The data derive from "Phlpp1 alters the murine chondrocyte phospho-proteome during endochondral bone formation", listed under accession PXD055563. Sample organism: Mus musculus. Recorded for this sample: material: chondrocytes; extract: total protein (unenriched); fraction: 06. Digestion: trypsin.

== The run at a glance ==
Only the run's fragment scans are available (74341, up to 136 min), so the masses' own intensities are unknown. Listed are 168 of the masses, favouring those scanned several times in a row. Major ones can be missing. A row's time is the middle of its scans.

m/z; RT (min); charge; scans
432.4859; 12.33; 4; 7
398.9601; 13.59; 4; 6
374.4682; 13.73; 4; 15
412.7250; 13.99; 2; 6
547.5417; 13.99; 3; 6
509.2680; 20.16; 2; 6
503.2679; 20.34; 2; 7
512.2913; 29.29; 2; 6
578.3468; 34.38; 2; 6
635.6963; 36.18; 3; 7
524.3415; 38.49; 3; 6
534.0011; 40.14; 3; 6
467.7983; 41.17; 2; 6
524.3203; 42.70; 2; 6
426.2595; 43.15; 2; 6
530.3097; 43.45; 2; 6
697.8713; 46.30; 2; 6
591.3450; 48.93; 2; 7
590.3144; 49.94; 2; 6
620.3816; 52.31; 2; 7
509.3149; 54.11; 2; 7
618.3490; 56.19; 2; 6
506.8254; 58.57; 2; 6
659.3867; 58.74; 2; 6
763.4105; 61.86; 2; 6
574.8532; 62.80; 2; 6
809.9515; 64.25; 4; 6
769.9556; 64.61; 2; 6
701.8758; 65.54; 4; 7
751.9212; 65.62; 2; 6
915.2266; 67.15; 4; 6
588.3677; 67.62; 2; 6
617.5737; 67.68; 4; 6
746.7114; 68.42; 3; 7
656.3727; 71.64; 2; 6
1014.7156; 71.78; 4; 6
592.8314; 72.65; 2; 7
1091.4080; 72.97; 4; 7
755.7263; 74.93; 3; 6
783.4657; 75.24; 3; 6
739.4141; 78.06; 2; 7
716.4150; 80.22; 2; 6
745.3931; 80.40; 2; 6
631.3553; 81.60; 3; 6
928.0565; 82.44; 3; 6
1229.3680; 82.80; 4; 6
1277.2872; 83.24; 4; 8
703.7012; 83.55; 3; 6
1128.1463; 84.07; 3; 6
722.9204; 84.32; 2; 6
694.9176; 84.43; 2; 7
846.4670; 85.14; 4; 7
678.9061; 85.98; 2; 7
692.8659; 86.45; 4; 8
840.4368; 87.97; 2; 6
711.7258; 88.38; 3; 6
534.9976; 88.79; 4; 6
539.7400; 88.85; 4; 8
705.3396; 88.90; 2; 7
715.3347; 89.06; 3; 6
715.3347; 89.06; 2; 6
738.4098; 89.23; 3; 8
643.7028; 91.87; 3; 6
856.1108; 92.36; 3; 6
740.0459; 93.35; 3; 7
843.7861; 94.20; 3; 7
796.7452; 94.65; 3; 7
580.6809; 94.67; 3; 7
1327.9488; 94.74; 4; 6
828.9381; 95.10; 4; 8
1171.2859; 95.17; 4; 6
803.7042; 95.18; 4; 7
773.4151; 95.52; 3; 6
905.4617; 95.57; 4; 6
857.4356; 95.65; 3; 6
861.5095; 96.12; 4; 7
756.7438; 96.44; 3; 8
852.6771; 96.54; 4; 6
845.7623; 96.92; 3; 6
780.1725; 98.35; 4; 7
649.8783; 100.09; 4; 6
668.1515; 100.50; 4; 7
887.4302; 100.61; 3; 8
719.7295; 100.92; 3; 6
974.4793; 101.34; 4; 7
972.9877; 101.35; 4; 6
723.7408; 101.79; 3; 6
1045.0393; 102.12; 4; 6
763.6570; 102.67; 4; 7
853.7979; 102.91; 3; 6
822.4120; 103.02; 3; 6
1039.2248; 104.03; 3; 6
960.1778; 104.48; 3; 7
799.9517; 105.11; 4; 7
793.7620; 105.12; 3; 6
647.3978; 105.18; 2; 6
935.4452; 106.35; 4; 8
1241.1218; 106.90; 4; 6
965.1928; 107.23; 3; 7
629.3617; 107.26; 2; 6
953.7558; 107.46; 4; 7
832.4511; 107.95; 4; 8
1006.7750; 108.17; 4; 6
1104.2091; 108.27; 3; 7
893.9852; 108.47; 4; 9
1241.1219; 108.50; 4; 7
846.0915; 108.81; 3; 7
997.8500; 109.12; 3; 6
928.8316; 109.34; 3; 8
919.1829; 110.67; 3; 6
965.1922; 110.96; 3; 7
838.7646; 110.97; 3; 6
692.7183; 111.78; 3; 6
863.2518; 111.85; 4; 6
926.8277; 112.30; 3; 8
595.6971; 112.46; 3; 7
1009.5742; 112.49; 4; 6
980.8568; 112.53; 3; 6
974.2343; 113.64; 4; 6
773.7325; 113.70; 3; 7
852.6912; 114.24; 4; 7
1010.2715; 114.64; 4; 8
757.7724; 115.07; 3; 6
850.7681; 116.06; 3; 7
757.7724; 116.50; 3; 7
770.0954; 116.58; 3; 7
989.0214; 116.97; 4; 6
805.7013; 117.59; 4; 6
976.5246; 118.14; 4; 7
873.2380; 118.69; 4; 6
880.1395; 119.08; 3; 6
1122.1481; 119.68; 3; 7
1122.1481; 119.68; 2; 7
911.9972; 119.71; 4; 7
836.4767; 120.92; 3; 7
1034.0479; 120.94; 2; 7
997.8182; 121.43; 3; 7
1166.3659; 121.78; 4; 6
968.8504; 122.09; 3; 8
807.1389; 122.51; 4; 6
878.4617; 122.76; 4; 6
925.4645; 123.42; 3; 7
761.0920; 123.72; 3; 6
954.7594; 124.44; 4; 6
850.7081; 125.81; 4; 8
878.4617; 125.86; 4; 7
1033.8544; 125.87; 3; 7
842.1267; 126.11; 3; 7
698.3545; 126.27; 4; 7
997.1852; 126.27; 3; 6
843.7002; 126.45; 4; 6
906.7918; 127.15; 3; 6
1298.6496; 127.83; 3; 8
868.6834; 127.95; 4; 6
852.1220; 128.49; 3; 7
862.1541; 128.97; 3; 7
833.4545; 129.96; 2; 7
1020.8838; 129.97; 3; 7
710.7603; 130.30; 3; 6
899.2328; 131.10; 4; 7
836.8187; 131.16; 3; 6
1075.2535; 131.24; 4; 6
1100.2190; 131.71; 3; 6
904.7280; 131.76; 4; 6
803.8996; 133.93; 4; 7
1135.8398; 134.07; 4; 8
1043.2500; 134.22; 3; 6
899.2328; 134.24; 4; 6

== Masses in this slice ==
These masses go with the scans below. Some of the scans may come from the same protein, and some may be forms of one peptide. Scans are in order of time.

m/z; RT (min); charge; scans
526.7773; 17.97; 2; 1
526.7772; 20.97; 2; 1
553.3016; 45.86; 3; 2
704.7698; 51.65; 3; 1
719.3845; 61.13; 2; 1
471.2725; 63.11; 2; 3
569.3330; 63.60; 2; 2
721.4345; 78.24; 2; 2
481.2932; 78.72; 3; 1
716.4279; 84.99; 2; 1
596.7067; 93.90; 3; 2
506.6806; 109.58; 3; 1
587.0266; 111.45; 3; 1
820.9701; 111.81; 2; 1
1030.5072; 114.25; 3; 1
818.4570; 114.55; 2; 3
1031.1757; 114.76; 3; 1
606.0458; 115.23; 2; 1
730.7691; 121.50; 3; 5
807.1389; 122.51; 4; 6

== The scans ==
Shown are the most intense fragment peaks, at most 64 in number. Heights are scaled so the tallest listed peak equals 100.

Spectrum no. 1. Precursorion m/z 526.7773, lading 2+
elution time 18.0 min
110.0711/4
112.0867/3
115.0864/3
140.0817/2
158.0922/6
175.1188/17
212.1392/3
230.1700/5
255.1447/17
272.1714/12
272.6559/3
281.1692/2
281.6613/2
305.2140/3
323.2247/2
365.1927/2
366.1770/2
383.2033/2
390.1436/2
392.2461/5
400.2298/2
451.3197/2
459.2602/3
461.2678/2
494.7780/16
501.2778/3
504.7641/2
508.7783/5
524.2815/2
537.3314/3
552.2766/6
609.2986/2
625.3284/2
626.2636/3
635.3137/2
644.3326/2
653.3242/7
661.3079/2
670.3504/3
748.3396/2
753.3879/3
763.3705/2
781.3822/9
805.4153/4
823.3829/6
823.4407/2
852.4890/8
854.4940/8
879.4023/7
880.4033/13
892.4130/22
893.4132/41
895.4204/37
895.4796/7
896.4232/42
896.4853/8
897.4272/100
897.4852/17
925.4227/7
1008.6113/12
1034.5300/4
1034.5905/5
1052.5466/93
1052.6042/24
Proposed peptides:
- [+304.2071]-SC[+57.0215]TGAPR (prob. 0.90)
What each peak is:
112.0867  imm R-17
158.0922  y1-17
175.1188  y1
255.1447  y2-17
272.1714  y2
305.2140  intact tag
383.2033  y4-17
392.2461  b1
400.2298  y4
501.2778  y5
524.2815  a2
552.2766  b2
625.3284  a3
635.3137  b3-18
653.3242  b3
661.3079  y6
753.3879  a5
763.3705  b5-18
781.3822  b5
1052.5466  parent

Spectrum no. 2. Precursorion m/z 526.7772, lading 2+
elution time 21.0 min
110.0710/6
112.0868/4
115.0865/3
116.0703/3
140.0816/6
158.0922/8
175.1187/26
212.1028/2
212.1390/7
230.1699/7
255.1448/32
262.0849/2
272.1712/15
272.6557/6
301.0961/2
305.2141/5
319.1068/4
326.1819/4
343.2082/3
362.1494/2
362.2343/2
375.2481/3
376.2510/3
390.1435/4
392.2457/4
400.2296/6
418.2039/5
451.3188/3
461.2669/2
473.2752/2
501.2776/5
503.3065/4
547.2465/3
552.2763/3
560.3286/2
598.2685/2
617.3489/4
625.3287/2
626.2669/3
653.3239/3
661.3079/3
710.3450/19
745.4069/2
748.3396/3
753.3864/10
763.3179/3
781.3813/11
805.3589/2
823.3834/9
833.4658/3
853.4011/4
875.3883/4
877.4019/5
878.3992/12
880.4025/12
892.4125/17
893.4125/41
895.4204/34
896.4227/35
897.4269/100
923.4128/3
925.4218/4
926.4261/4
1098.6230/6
Same precursor as scan 1, but 3 min later. Recurring here: that scan's b2, b3, b5, y1, y2, y4, y5 and y6.
Proposed peptides:
- [+304.2071]-SC[+57.0215]TGAPR (prob. 0.99)
What each peak is:
112.0868  imm R-17
158.0922  y1-17
175.1187  y1
255.1448  y2-17
272.1712  y2
301.0961  C[+57.0215]TG-18 internal
305.2141  intact tag
319.1068  C[+57.0215]TG internal
326.1819  y3-17
343.2082  y3
390.1435  C[+57.0215]TGA internal
392.2457  b1
400.2296  y4
501.2776  y5
552.2763  b2
625.3287  a3
653.3239  b3
661.3079  y6
710.3450  b4
753.3864  a5
781.3813  b5

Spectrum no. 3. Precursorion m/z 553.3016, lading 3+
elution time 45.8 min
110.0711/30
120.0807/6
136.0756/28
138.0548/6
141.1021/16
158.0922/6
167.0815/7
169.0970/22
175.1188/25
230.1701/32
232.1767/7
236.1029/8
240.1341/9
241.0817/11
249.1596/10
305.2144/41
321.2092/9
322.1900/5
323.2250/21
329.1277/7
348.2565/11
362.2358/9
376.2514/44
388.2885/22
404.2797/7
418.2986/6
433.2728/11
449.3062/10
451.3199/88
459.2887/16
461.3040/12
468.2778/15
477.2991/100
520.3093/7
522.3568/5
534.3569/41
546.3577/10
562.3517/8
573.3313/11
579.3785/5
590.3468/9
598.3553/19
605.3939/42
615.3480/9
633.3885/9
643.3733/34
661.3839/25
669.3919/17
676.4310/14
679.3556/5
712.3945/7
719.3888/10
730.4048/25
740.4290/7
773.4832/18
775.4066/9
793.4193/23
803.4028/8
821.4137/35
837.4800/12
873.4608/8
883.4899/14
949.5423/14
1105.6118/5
Proposed peptides:
- [+304.2071]-ATPSC[+57.0215]PAAM[+15.9949]K[+304.2071] (prob. 0.99)
What each peak is:
240.1341  PAA internal
305.2144  intact tag
329.1277  C[+57.0215]PA internal
348.2565  a1
376.2514  b1
449.3062  a2
451.3199  y1
459.2887  b2-18
477.2991  b2
534.3569  y2-64
546.3577  a3
598.3553  y2
605.3939  y3-64
633.3885  a4
643.3733  b4-18
661.3839  b4
669.3919  y3
676.4310  y4-64
740.4290  y4
773.4832  y5-64
793.4193  a5
803.4028  b5-18
821.4137  b5
837.4800  y5

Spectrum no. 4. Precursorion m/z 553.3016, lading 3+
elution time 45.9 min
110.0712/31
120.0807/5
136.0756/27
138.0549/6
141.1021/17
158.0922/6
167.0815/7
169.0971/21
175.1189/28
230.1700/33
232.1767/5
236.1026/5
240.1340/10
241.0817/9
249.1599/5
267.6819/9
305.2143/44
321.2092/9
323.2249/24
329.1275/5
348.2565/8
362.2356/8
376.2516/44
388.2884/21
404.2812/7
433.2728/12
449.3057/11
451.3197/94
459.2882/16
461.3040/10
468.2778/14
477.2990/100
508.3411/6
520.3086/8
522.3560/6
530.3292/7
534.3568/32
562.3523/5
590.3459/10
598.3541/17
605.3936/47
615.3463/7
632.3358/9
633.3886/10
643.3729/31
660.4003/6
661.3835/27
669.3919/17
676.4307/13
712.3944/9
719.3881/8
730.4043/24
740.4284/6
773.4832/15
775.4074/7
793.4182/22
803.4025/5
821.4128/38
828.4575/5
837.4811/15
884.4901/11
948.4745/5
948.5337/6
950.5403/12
Same precursor as scan 3 and at about the same time. Shared peaks include scan 3's b2, b4, b5, y1, y2, y3, y4 and y5.
Proposed peptides:
- [+304.2071]-ATPSC[+57.0215]PAAM[+15.9949]K[+304.2071] (prob. 0.99)
What each peak is:
240.1340  PAA internal
305.2143  intact tag
329.1275  C[+57.0215]PA internal
348.2565  a1
376.2516  b1
449.3057  a2
451.3197  y1
459.2882  b2-18
477.2990  b2
534.3568  y2-64
598.3541  y2
605.3936  y3-64
633.3886  a4
643.3729  b4-18
661.3835  b4
669.3919  y3
676.4307  y4-64
740.4284  y4
773.4832  y5-64
793.4182  a5
803.4025  b5-18
821.4128  b5
837.4811  y5

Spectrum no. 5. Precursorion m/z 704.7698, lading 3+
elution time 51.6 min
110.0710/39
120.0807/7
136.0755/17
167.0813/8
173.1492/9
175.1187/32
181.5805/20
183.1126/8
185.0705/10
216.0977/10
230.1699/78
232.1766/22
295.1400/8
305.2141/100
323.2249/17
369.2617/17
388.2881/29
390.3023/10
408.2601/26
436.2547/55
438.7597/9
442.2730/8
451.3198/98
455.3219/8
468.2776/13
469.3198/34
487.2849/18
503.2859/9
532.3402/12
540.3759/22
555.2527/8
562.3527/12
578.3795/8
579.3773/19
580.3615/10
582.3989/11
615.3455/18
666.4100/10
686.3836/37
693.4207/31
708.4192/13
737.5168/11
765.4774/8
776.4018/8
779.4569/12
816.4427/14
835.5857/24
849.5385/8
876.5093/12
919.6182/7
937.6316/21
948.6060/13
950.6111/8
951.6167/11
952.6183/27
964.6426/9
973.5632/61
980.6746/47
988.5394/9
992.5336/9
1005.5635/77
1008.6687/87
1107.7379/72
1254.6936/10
Proposed peptides:
- [+304.2071]-K[+304.2071]VTAVPSQNQK[+304.2071] (prob. 0.99)
What each peak is:
305.2141  intact tag
369.2617  b1(2+)
451.3198  y1
469.3198  b3(2+)
503.2859  y6(2+)
555.2527  PSQNQ internal
562.3527  y2-17
579.3773  y2
693.4207  y3
737.5168  b1
919.6182  b3-18
937.6316  b3
980.6746  a4
988.5394  y6-17
1005.5635  y6
1008.6687  b4
1107.7379  b5

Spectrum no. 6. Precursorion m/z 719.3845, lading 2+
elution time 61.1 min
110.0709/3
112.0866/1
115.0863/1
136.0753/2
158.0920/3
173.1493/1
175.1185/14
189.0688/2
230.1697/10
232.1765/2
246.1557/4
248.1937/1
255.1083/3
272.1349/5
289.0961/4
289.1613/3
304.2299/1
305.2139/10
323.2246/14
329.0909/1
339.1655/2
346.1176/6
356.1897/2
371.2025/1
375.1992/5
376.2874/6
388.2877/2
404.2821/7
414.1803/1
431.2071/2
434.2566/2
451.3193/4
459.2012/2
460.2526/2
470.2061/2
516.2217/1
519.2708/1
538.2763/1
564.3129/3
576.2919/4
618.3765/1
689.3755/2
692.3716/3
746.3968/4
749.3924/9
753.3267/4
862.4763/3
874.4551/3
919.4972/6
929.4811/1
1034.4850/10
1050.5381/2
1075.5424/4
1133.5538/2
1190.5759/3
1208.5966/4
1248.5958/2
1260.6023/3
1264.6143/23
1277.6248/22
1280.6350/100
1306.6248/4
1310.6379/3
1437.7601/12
Proposed peptides:
- [+304.2071]-VC[+57.0215]QGIGMVNR (prob. 0.99)
What each peak is:
112.0866  imm R-17
158.0920  y1-17
175.1185  y1
272.1349  y2-17
289.1613  y2
305.2139  intact tag
346.1176  C[+57.0215]QG internal
356.1897  QGIG internal
371.2025  y3-17
376.2874  a1
404.2821  b1
459.2012  C[+57.0215]QGI internal
519.2708  y4
564.3129  b2
576.2919  y5
689.3755  y6
692.3716  b3
746.3968  y7
749.3924  b4
862.4763  b5
874.4551  y8
919.4972  b6
1034.4850  y9
1050.5381  b7
1437.7601  parent

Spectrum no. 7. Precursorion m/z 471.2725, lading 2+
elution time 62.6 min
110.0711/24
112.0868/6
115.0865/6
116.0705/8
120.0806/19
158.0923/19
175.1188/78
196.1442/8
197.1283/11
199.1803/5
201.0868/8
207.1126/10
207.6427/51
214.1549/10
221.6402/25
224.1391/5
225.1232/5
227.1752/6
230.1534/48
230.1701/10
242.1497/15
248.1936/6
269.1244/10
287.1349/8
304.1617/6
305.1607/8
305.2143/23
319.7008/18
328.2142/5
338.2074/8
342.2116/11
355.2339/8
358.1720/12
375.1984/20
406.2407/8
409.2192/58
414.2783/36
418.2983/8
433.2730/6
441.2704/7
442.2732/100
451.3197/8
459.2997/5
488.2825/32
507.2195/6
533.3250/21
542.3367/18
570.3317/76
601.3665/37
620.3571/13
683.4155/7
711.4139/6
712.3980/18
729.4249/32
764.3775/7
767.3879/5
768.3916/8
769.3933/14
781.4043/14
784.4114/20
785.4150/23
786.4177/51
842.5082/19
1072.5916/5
Proposed peptides: not identified
Part of the spectrum fits: [+304.2071]-HQLQLLAER (3+, m/z 471.28): y1 175.1188, y2 304.1617, y3 375.1984, y4 488.2825, b2 570.3317, y5 601.3665, b3 683.4155, y6 729.4249, y7 842.5082

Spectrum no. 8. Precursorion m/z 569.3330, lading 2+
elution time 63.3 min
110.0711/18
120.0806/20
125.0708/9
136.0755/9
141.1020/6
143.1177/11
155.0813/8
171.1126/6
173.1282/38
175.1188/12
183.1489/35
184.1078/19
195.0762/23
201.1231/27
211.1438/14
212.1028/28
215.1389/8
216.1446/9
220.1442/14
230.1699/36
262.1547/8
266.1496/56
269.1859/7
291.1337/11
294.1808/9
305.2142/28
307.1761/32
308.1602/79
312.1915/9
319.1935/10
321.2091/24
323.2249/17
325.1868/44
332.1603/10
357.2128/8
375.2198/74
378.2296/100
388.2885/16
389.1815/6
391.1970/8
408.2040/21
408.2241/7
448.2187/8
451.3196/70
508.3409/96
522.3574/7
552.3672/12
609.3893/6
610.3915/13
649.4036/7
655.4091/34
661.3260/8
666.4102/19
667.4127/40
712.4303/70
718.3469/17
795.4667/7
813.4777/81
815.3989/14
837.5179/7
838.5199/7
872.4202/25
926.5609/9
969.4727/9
Proposed peptides:
- NPITGFGK[+304.2071] (prob. 0.99)
What each peak is:
120.0806  imm F
183.1489  PI-28 internal
184.1078  a2
195.0762  b2-17
211.1438  PI internal
212.1028  b2
215.1389  IT internal
294.1808  PIT-18 internal
305.2142  intact tag
307.1761  b3-18
308.1602  b3-17
312.1915  PIT internal
325.1868  b3
408.2241  b4-18
451.3196  y1
508.3409  y2
655.4091  y3
712.4303  y4
795.4667  y5-18
813.4777  y5
926.5609  y6

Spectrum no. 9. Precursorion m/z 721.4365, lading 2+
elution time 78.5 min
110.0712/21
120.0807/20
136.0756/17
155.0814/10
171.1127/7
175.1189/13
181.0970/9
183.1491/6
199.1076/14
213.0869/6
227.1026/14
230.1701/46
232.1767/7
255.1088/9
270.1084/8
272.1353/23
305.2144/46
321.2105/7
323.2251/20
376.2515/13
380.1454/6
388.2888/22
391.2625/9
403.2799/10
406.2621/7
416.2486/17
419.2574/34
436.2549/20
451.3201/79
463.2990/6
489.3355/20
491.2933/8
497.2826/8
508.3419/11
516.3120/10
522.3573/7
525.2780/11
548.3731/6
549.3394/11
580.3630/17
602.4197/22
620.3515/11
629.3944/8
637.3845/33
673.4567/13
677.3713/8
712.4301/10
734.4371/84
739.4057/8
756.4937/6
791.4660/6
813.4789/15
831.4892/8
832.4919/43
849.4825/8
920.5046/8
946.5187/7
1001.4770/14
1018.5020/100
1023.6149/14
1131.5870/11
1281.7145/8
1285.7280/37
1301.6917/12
Relative to scan 8, this peptide measures about 304.21 Da heavier. Recurring here: that scan's y1, y2, y4 and y5. Moved by the same mass: that scan's b2 to 516.3120, b3 to 629.3944.
Proposed peptides:
- [+304.2071]-NPITGFGK[+304.2071] (prob. 0.98)
What each peak is:
120.0807  imm F
305.2144  intact tag
391.2625  a1
419.2574  b1
451.3201  y1
508.3419  y2
516.3120  b2
629.3944  b3
712.4301  y4
813.4789  y5
1023.6149  y7

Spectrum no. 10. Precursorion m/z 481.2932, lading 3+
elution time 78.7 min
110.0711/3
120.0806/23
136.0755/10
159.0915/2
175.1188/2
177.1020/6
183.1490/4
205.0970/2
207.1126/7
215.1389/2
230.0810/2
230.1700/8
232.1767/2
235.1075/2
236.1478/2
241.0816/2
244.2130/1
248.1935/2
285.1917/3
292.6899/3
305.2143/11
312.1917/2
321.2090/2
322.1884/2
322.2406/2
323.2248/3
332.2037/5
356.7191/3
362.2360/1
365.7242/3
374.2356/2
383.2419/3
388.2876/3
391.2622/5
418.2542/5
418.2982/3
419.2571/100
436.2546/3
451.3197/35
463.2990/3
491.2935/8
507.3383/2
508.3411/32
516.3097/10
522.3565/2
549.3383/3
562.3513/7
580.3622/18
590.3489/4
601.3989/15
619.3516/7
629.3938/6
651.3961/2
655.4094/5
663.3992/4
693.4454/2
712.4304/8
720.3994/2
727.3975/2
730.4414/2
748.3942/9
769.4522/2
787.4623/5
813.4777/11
The same neutral mass as scan 9, at another charge and at about the same time. The peaks in common include that scan's b1, b2, b3, y1, y2, y4 and y5.
Proposed peptides:
- [+304.2071]-NPITGFGK[+304.2071] (prob. 0.99)
What each peak is:
120.0806  imm F
177.1020  GF-28 internal
205.0970  GF internal
215.1389  IT internal
305.2143  intact tag
312.1917  PIT internal
356.7191  y4(2+)
391.2622  a1
419.2571  b1
451.3197  y1
508.3411  y2
516.3097  b2
601.3989  a3
629.3938  b3
655.4094  y3
712.4304  y4
730.4414  b4
769.4522  b5-18
787.4623  b5
813.4777  y5

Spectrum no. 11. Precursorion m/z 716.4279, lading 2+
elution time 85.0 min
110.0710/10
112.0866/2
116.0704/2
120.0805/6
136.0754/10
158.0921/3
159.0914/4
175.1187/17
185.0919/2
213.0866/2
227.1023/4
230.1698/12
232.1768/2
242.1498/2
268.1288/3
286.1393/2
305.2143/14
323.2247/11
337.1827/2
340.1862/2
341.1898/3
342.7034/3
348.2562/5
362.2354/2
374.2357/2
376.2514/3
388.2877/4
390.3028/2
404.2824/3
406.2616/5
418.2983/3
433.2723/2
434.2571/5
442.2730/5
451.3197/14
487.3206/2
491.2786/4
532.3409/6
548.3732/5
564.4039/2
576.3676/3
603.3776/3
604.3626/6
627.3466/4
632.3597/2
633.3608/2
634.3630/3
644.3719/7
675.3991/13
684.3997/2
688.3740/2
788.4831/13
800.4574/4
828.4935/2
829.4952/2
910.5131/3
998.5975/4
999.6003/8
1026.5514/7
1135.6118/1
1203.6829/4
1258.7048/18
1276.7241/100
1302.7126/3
Proposed peptides:
- [+304.2071]-EGLALPSTLAR (prob. 0.99)
What each peak is:
112.0866  imm R-17
158.0921  y1-17
175.1187  y1
242.1498  GLA internal
268.1288  PST-18 internal
286.1393  PST internal
305.2143  intact tag
406.2616  a1
434.2571  b1
442.2730  y4-18
491.2786  b2
576.3676  a3
604.3626  b3
627.3466  y6-17
644.3719  y6
675.3991  b4
788.4831  b5
828.4935  y8
829.4952  y8+i
998.5975  y10

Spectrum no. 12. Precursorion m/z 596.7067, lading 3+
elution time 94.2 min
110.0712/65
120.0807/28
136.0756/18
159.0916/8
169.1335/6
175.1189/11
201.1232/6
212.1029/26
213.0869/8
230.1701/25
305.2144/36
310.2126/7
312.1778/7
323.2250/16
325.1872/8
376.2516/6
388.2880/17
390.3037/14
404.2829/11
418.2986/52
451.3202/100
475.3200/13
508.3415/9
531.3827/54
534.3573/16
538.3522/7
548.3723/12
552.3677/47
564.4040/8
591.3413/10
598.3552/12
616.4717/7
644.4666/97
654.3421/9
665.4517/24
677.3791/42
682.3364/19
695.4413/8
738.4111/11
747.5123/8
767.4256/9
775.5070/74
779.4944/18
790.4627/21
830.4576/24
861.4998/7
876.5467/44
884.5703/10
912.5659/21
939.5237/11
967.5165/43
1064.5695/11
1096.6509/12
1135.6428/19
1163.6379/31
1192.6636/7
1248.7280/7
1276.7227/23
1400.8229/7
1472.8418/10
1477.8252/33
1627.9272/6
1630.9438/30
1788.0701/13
Proposed peptides:
- [+304.2071]-LLLMHPNLTK[+304.2071] (prob. 0.99)
What each peak is:
110.0712  imm H
212.1029  PN internal
305.2144  intact tag
325.1872  PNL internal
390.3037  a1
418.2986  b1
451.3202  y1
531.3827  b2
534.3573  y2-18
552.3677  y2
616.4717  a3
644.4666  b3
665.4517  y3
747.5123  a4
775.5070  b4
779.4944  y4
876.5467  y5
884.5703  a5
912.5659  b5

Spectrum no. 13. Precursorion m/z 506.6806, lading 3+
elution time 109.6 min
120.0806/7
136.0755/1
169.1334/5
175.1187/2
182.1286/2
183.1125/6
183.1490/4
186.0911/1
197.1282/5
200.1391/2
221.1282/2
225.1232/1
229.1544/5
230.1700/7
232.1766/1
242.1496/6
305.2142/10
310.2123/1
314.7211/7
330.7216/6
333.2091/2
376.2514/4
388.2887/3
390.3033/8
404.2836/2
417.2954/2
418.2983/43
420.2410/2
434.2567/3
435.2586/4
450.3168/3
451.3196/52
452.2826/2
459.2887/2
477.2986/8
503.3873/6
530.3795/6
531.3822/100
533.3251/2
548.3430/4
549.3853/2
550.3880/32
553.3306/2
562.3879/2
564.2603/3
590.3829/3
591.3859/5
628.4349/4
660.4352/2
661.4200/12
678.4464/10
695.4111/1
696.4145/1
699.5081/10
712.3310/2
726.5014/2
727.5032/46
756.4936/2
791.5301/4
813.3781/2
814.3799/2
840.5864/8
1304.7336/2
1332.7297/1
Proposed peptides:
- [+304.2071]-LIPVLQVK[+304.2071] (prob. 0.99)
What each peak is:
169.1334  PV-28 internal
197.1282  PV internal
242.1496  LQ internal
305.2142  intact tag
310.2123  IPV internal
390.3033  a1
418.2983  b1
451.3196  y1
503.3873  a2
531.3822  b2
550.3880  y2
628.4349  b3
660.4352  y3-18
661.4200  y3-17
678.4464  y3
699.5081  a4
727.5032  b4
791.5301  y4
840.5864  b5

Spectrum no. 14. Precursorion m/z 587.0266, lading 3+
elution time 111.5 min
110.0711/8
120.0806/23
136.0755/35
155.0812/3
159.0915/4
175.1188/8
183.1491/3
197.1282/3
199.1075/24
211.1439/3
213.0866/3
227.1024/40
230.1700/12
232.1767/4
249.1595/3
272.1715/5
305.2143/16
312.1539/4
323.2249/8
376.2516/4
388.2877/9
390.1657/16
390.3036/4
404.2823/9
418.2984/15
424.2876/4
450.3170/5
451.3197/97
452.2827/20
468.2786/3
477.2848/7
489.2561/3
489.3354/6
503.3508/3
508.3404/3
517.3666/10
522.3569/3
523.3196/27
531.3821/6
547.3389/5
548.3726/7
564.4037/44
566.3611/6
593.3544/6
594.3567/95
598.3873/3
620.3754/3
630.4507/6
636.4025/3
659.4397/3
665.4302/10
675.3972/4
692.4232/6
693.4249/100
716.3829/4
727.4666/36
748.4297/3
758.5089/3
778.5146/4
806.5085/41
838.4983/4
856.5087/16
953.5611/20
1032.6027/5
Proposed peptides:
- [+304.2071]-FAAVLPEYLK[+304.2071] (prob. 0.99)
What each peak is:
120.0806  imm F
136.0755  imm Y
183.1491  LP-28 internal
199.1075  PE-28 internal
211.1439  LP internal
227.1024  PE internal
305.2143  intact tag
390.1657  PEY internal
424.2876  a1
451.3197  y1
452.2827  b1
468.2786  y5-18(2+)
477.2848  y5(2+)
523.3196  b2
564.4037  y2
566.3611  a3
594.3567  b3
665.4302  a4
693.4249  b4
727.4666  y3
778.5146  a5
806.5085  b5
838.4983  y4-18
856.5087  y4
953.5611  y5
1032.6027  b7

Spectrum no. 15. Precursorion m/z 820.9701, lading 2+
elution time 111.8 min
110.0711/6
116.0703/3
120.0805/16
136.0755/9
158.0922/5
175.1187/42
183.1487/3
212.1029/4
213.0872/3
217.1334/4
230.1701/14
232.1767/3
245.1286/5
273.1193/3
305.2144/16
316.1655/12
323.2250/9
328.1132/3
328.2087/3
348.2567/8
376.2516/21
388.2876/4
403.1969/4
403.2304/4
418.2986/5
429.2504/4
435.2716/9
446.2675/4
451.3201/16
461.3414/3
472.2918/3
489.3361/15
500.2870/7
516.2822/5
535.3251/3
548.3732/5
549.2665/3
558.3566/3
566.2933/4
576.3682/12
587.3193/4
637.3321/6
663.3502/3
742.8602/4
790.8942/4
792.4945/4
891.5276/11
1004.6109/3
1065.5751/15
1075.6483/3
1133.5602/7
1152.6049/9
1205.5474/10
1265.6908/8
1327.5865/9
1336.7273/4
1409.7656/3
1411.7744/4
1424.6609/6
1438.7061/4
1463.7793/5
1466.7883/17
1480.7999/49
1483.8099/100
Proposed peptides:
- [+304.2071]-ALSPFAIAYLDR (prob. 0.99)
What each peak is:
120.0805  imm F
136.0755  imm Y
158.0922  y1-17
175.1187  y1
273.1193  y2-17
305.2144  intact tag
316.1655  PFA internal
348.2567  a1
376.2516  b1
403.1969  SPFA internal
403.2304  y3
429.2504  PFAI internal
461.3414  a2
489.3361  b2
500.2870  PFAIA internal
548.3732  a3
549.2665  y4-17
558.3566  b3-18
566.2933  y4
576.3682  b3
637.3321  y5
663.3502  PFAIAY internal
891.5276  b6
1004.6109  b7
1065.5751  y9
1075.6483  b8
1152.6049  y10
1265.6908  y11

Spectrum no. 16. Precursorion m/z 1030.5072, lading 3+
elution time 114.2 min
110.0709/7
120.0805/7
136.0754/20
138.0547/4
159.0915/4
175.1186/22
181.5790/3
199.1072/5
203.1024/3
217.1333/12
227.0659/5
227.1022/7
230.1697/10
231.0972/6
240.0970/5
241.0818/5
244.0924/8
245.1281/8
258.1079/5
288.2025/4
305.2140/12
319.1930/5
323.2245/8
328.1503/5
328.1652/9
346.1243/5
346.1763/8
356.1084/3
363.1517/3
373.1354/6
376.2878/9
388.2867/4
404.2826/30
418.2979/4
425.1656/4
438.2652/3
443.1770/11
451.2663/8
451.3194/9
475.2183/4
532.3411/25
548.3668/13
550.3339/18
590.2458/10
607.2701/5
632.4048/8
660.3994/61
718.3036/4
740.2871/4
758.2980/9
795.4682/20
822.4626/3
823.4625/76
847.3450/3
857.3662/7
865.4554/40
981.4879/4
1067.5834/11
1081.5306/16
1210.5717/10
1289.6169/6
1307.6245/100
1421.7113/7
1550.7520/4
Proposed peptides:
- [+304.2071]-VQQYPFTEDQEIPETDWEVYLR (prob. 0.99)
What each peak is:
120.0805  imm F
136.0754  imm Y
159.0915  imm W
175.1186  y1
199.1072  PE-28 internal
203.1024  TE-28 internal
217.1333  PF-28 internal
227.1022  PE internal
231.0972  TE internal
240.0970  QE-18 internal
244.0924  DQ internal
245.1281  PF internal
258.1079  QE internal
288.2025  y2
305.2140  intact tag
328.1503  PET internal
328.1652  PFT-18 internal
346.1243  TED internal
346.1763  PFT internal
373.1354  EDQ internal
376.2878  a1
404.2826  b1
443.1770  PETD internal
451.2663  y3
475.2183  PFTE internal
532.3411  b2
550.3339  y4
590.2458  PFTED internal
632.4048  a3
660.3994  b3
718.3036  PFTEDQ internal
758.2980  PETDWE internal
795.4682  a4
823.4625  b4
865.4554  y6
1067.5834  b6
1081.5306  y8
1210.5717  y9
1289.6169  y10-18
1307.6245  y10

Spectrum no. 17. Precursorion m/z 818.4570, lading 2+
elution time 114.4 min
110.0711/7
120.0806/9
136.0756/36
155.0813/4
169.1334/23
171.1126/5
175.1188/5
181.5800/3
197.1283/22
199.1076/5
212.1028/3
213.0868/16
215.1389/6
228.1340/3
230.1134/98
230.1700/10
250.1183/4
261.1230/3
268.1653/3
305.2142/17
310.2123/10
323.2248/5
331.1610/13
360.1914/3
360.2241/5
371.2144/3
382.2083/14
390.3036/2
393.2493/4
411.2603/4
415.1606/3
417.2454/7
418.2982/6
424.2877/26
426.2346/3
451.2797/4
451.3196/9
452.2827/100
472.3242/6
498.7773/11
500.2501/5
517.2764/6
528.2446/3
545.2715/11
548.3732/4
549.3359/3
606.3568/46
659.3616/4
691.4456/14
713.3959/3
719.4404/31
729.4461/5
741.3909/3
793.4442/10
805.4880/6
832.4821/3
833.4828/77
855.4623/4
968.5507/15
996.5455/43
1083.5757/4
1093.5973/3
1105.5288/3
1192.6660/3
Proposed peptides:
- [+304.2071]-FPGINYPVLTPN (prob. 0.99)
What each peak is:
120.0806  imm F
136.0756  imm Y
155.0813  PG internal
169.1334  PV-28 internal
171.1126  GI internal
197.1283  PV internal
199.1076  TP internal
212.1028  y2-18
213.0868  y2-17
215.1389  LT internal
228.1340  IN internal
230.1134  y2
261.1230  YP internal
268.1653  PGI internal
305.2142  intact tag
310.2123  PVL internal
331.1610  y3
360.1914  YPV internal
382.2083  PGIN internal
411.2603  PVLT internal
424.2877  a1
426.2346  y4-18
452.2827  b1
545.2715  PGINY internal
549.3359  b2
606.3568  b3
691.4456  a4
719.4404  b4
805.4880  a5
833.4828  b5
968.5507  a6
996.5455  b6
1093.5973  b7
1192.6660  b8

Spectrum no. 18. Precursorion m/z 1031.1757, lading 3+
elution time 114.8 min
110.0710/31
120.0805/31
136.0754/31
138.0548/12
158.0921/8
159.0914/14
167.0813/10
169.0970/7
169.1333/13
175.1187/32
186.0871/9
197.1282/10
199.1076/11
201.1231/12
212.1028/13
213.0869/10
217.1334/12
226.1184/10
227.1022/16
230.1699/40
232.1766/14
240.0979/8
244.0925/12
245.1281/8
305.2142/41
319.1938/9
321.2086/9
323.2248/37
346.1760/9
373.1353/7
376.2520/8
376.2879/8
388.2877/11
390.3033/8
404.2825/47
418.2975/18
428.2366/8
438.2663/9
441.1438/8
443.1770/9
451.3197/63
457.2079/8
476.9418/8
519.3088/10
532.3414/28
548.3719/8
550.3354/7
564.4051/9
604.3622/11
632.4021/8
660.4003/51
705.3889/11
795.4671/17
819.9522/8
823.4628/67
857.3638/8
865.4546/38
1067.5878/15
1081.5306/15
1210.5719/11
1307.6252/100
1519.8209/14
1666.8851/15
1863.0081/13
Proposed peptides:
- [+304.2071]-VQQYPFTEDQEIPETDWEVYLR via the M+2 peak (prob. 0.99)
What each peak is:
120.0805  imm F
136.0754  imm Y
158.0921  y1-17
159.0914  imm W
175.1187  y1
199.1076  PE-28 internal
217.1334  PF-28 internal
227.1022  PE internal
244.0925  DQ internal
245.1281  PF internal
305.2142  intact tag
346.1760  PFT internal
373.1353  EDQ internal
376.2879  a1
404.2825  b1
443.1770  PETD internal
532.3414  b2
550.3354  y4
632.4021  a3
660.4003  b3
795.4671  a4
823.4628  b4
865.4546  y6
1067.5878  b6
1081.5306  y8
1210.5719  y9
1307.6252  y10

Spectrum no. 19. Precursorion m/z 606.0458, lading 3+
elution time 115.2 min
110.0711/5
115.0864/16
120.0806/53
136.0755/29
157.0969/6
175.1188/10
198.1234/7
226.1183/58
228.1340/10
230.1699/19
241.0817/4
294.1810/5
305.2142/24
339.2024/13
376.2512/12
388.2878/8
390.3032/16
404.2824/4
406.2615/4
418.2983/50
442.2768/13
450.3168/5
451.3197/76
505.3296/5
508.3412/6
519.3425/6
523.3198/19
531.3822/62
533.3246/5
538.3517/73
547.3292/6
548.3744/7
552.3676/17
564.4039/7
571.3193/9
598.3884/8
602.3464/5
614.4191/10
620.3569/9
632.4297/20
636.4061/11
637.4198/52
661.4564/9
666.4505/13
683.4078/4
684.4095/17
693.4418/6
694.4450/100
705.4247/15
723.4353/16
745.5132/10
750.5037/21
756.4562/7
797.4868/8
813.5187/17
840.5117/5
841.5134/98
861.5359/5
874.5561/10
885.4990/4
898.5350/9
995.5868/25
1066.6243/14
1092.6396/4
Proposed peptides:
- [+304.2071]-ILYFPQIVSK[+304.2071] (prob. 0.99)
What each peak is:
120.0806  imm F
136.0755  imm Y
198.1234  PQ-28 internal
226.1183  PQ internal
305.2142  intact tag
339.2024  PQI internal
390.3032  a1
418.2983  b1
451.3197  y1
531.3822  b2
538.3517  y2
637.4198  y3
666.4505  a3
694.4450  b3
750.5037  y4
813.5187  a4
841.5134  b4
861.5359  y5-17
1066.6243  b6

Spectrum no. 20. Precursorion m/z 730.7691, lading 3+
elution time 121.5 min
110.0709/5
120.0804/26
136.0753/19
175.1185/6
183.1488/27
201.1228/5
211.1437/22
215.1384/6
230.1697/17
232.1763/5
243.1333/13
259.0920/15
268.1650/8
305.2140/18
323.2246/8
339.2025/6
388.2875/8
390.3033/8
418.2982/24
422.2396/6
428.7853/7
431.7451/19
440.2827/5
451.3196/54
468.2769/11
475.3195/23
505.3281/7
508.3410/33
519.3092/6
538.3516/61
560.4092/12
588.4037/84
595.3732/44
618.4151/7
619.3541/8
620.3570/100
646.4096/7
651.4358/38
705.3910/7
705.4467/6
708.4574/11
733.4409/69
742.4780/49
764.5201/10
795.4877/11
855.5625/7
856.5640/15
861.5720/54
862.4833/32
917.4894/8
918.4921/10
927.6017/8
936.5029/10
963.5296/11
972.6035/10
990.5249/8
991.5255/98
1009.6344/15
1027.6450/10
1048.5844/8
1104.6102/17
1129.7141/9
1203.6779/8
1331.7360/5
Proposed peptides:
- [+304.2071]-LGLPGLATFGYSLSGK[+304.2071] via the M+1 peak (prob. 0.99)
What each peak is:
120.0804  imm F
136.0753  imm Y
268.1650  GLP internal
305.2140  intact tag
339.2025  PGLA internal
390.3033  a1
418.2982  b1
451.3196  y1
475.3195  b2
508.3410  y2
560.4092  a3
588.4037  b3
595.3732  y3
708.4574  y4
742.4780  b5
795.4877  y5
855.5625  b6
856.5640  b6+i
1009.6344  b8-18
1027.6450  b8

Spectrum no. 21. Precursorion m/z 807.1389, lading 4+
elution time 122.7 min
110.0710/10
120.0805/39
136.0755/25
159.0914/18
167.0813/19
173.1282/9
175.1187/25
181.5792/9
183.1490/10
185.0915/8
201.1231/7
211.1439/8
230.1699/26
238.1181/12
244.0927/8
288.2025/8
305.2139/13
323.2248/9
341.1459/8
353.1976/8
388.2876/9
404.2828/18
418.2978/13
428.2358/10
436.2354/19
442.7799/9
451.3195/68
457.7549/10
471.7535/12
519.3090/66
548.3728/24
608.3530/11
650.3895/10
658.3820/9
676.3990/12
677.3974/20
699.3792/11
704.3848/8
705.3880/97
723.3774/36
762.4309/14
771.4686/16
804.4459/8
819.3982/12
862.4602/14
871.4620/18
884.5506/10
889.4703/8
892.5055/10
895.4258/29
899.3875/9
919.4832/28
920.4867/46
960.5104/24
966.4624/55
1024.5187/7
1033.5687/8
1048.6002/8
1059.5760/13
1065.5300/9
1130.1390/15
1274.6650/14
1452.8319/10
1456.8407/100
Proposed peptides: no confident match

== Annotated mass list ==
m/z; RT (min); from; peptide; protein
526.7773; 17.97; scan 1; [+304.2071]-SC[+57.0215]TGAPR; Kank2
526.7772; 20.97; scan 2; [+304.2071]-SC[+57.0215]TGAPR; Kank2
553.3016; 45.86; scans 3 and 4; [+304.2071]-ATPSC[+57.0215]PAAM[+15.9949]K[+304.2071]; Tmem214
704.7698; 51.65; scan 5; [+304.2071]-K[+304.2071]VTAVPSQNQK[+304.2071]; Tmem214
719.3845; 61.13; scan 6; [+304.2071]-VC[+57.0215]QGIGMVNR; Ppil1
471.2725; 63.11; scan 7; unknown; -
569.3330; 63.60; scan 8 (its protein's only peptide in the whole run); NPITGFGK[+304.2071]; Fhl1 (rests on one peptide)
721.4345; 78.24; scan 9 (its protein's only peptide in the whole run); [+304.2071]-NPITGFGK[+304.2071]; Fhl1 (rests on one peptide)
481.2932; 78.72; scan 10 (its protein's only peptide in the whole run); [+304.2071]-NPITGFGK[+304.2071]; Fhl1 (rests on one peptide)
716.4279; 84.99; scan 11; [+304.2071]-EGLALPSTLAR; Rfc3
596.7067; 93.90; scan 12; [+304.2071]-LLLMHPNLTK[+304.2071]; Tmem214
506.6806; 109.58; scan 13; [+304.2071]-LIPVLQVK[+304.2071]; Kank2
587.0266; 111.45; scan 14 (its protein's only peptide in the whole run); [+304.2071]-FAAVLPEYLK[+304.2071]; Ncapg2 (rests on one peptide)
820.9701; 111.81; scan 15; [+304.2071]-ALSPFAIAYLDR; Tmem214
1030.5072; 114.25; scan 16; [+304.2071]-VQQYPFTEDQEIPETDWEVYLR; Rfc3
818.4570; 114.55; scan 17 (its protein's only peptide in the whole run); [+304.2071]-FPGINYPVLTPN; Hmgcl (rests on one peptide)
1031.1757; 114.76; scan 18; [+304.2071]-VQQYPFTEDQEIPETDWEVYLR via the M+2 peak; Rfc3
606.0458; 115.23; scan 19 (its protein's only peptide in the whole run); [+304.2071]-ILYFPQIVSK[+304.2071]; Isoc2b (rests on one peptide)
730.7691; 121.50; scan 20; [+304.2071]-LGLPGLATFGYSLSGK[+304.2071] via the M+1 peak; Itga3
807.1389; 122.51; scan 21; unknown; -

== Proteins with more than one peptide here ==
- Scans 1, 2 and 13: 2 peptides of KN motif and ankyrin repeat domain-containing protein 2 (Kank2, Q8BX02). These scans cover residues 210-217 and 413-419 of its 843 residues.
- Scans 3, 4, 5, 12 and 15: 4 peptides of Transmembrane protein 214 (Tmem214, Q8BM55). These scans cover residues 94-104, 289-310 and 373-382 of its 687 residues.
- Scans 11, 16 and 18: 2 peptides of Replication factor C subunit 3 (Rfc3, Q8R323). These scans cover residues 203-213 and 235-256 of its 356 residues.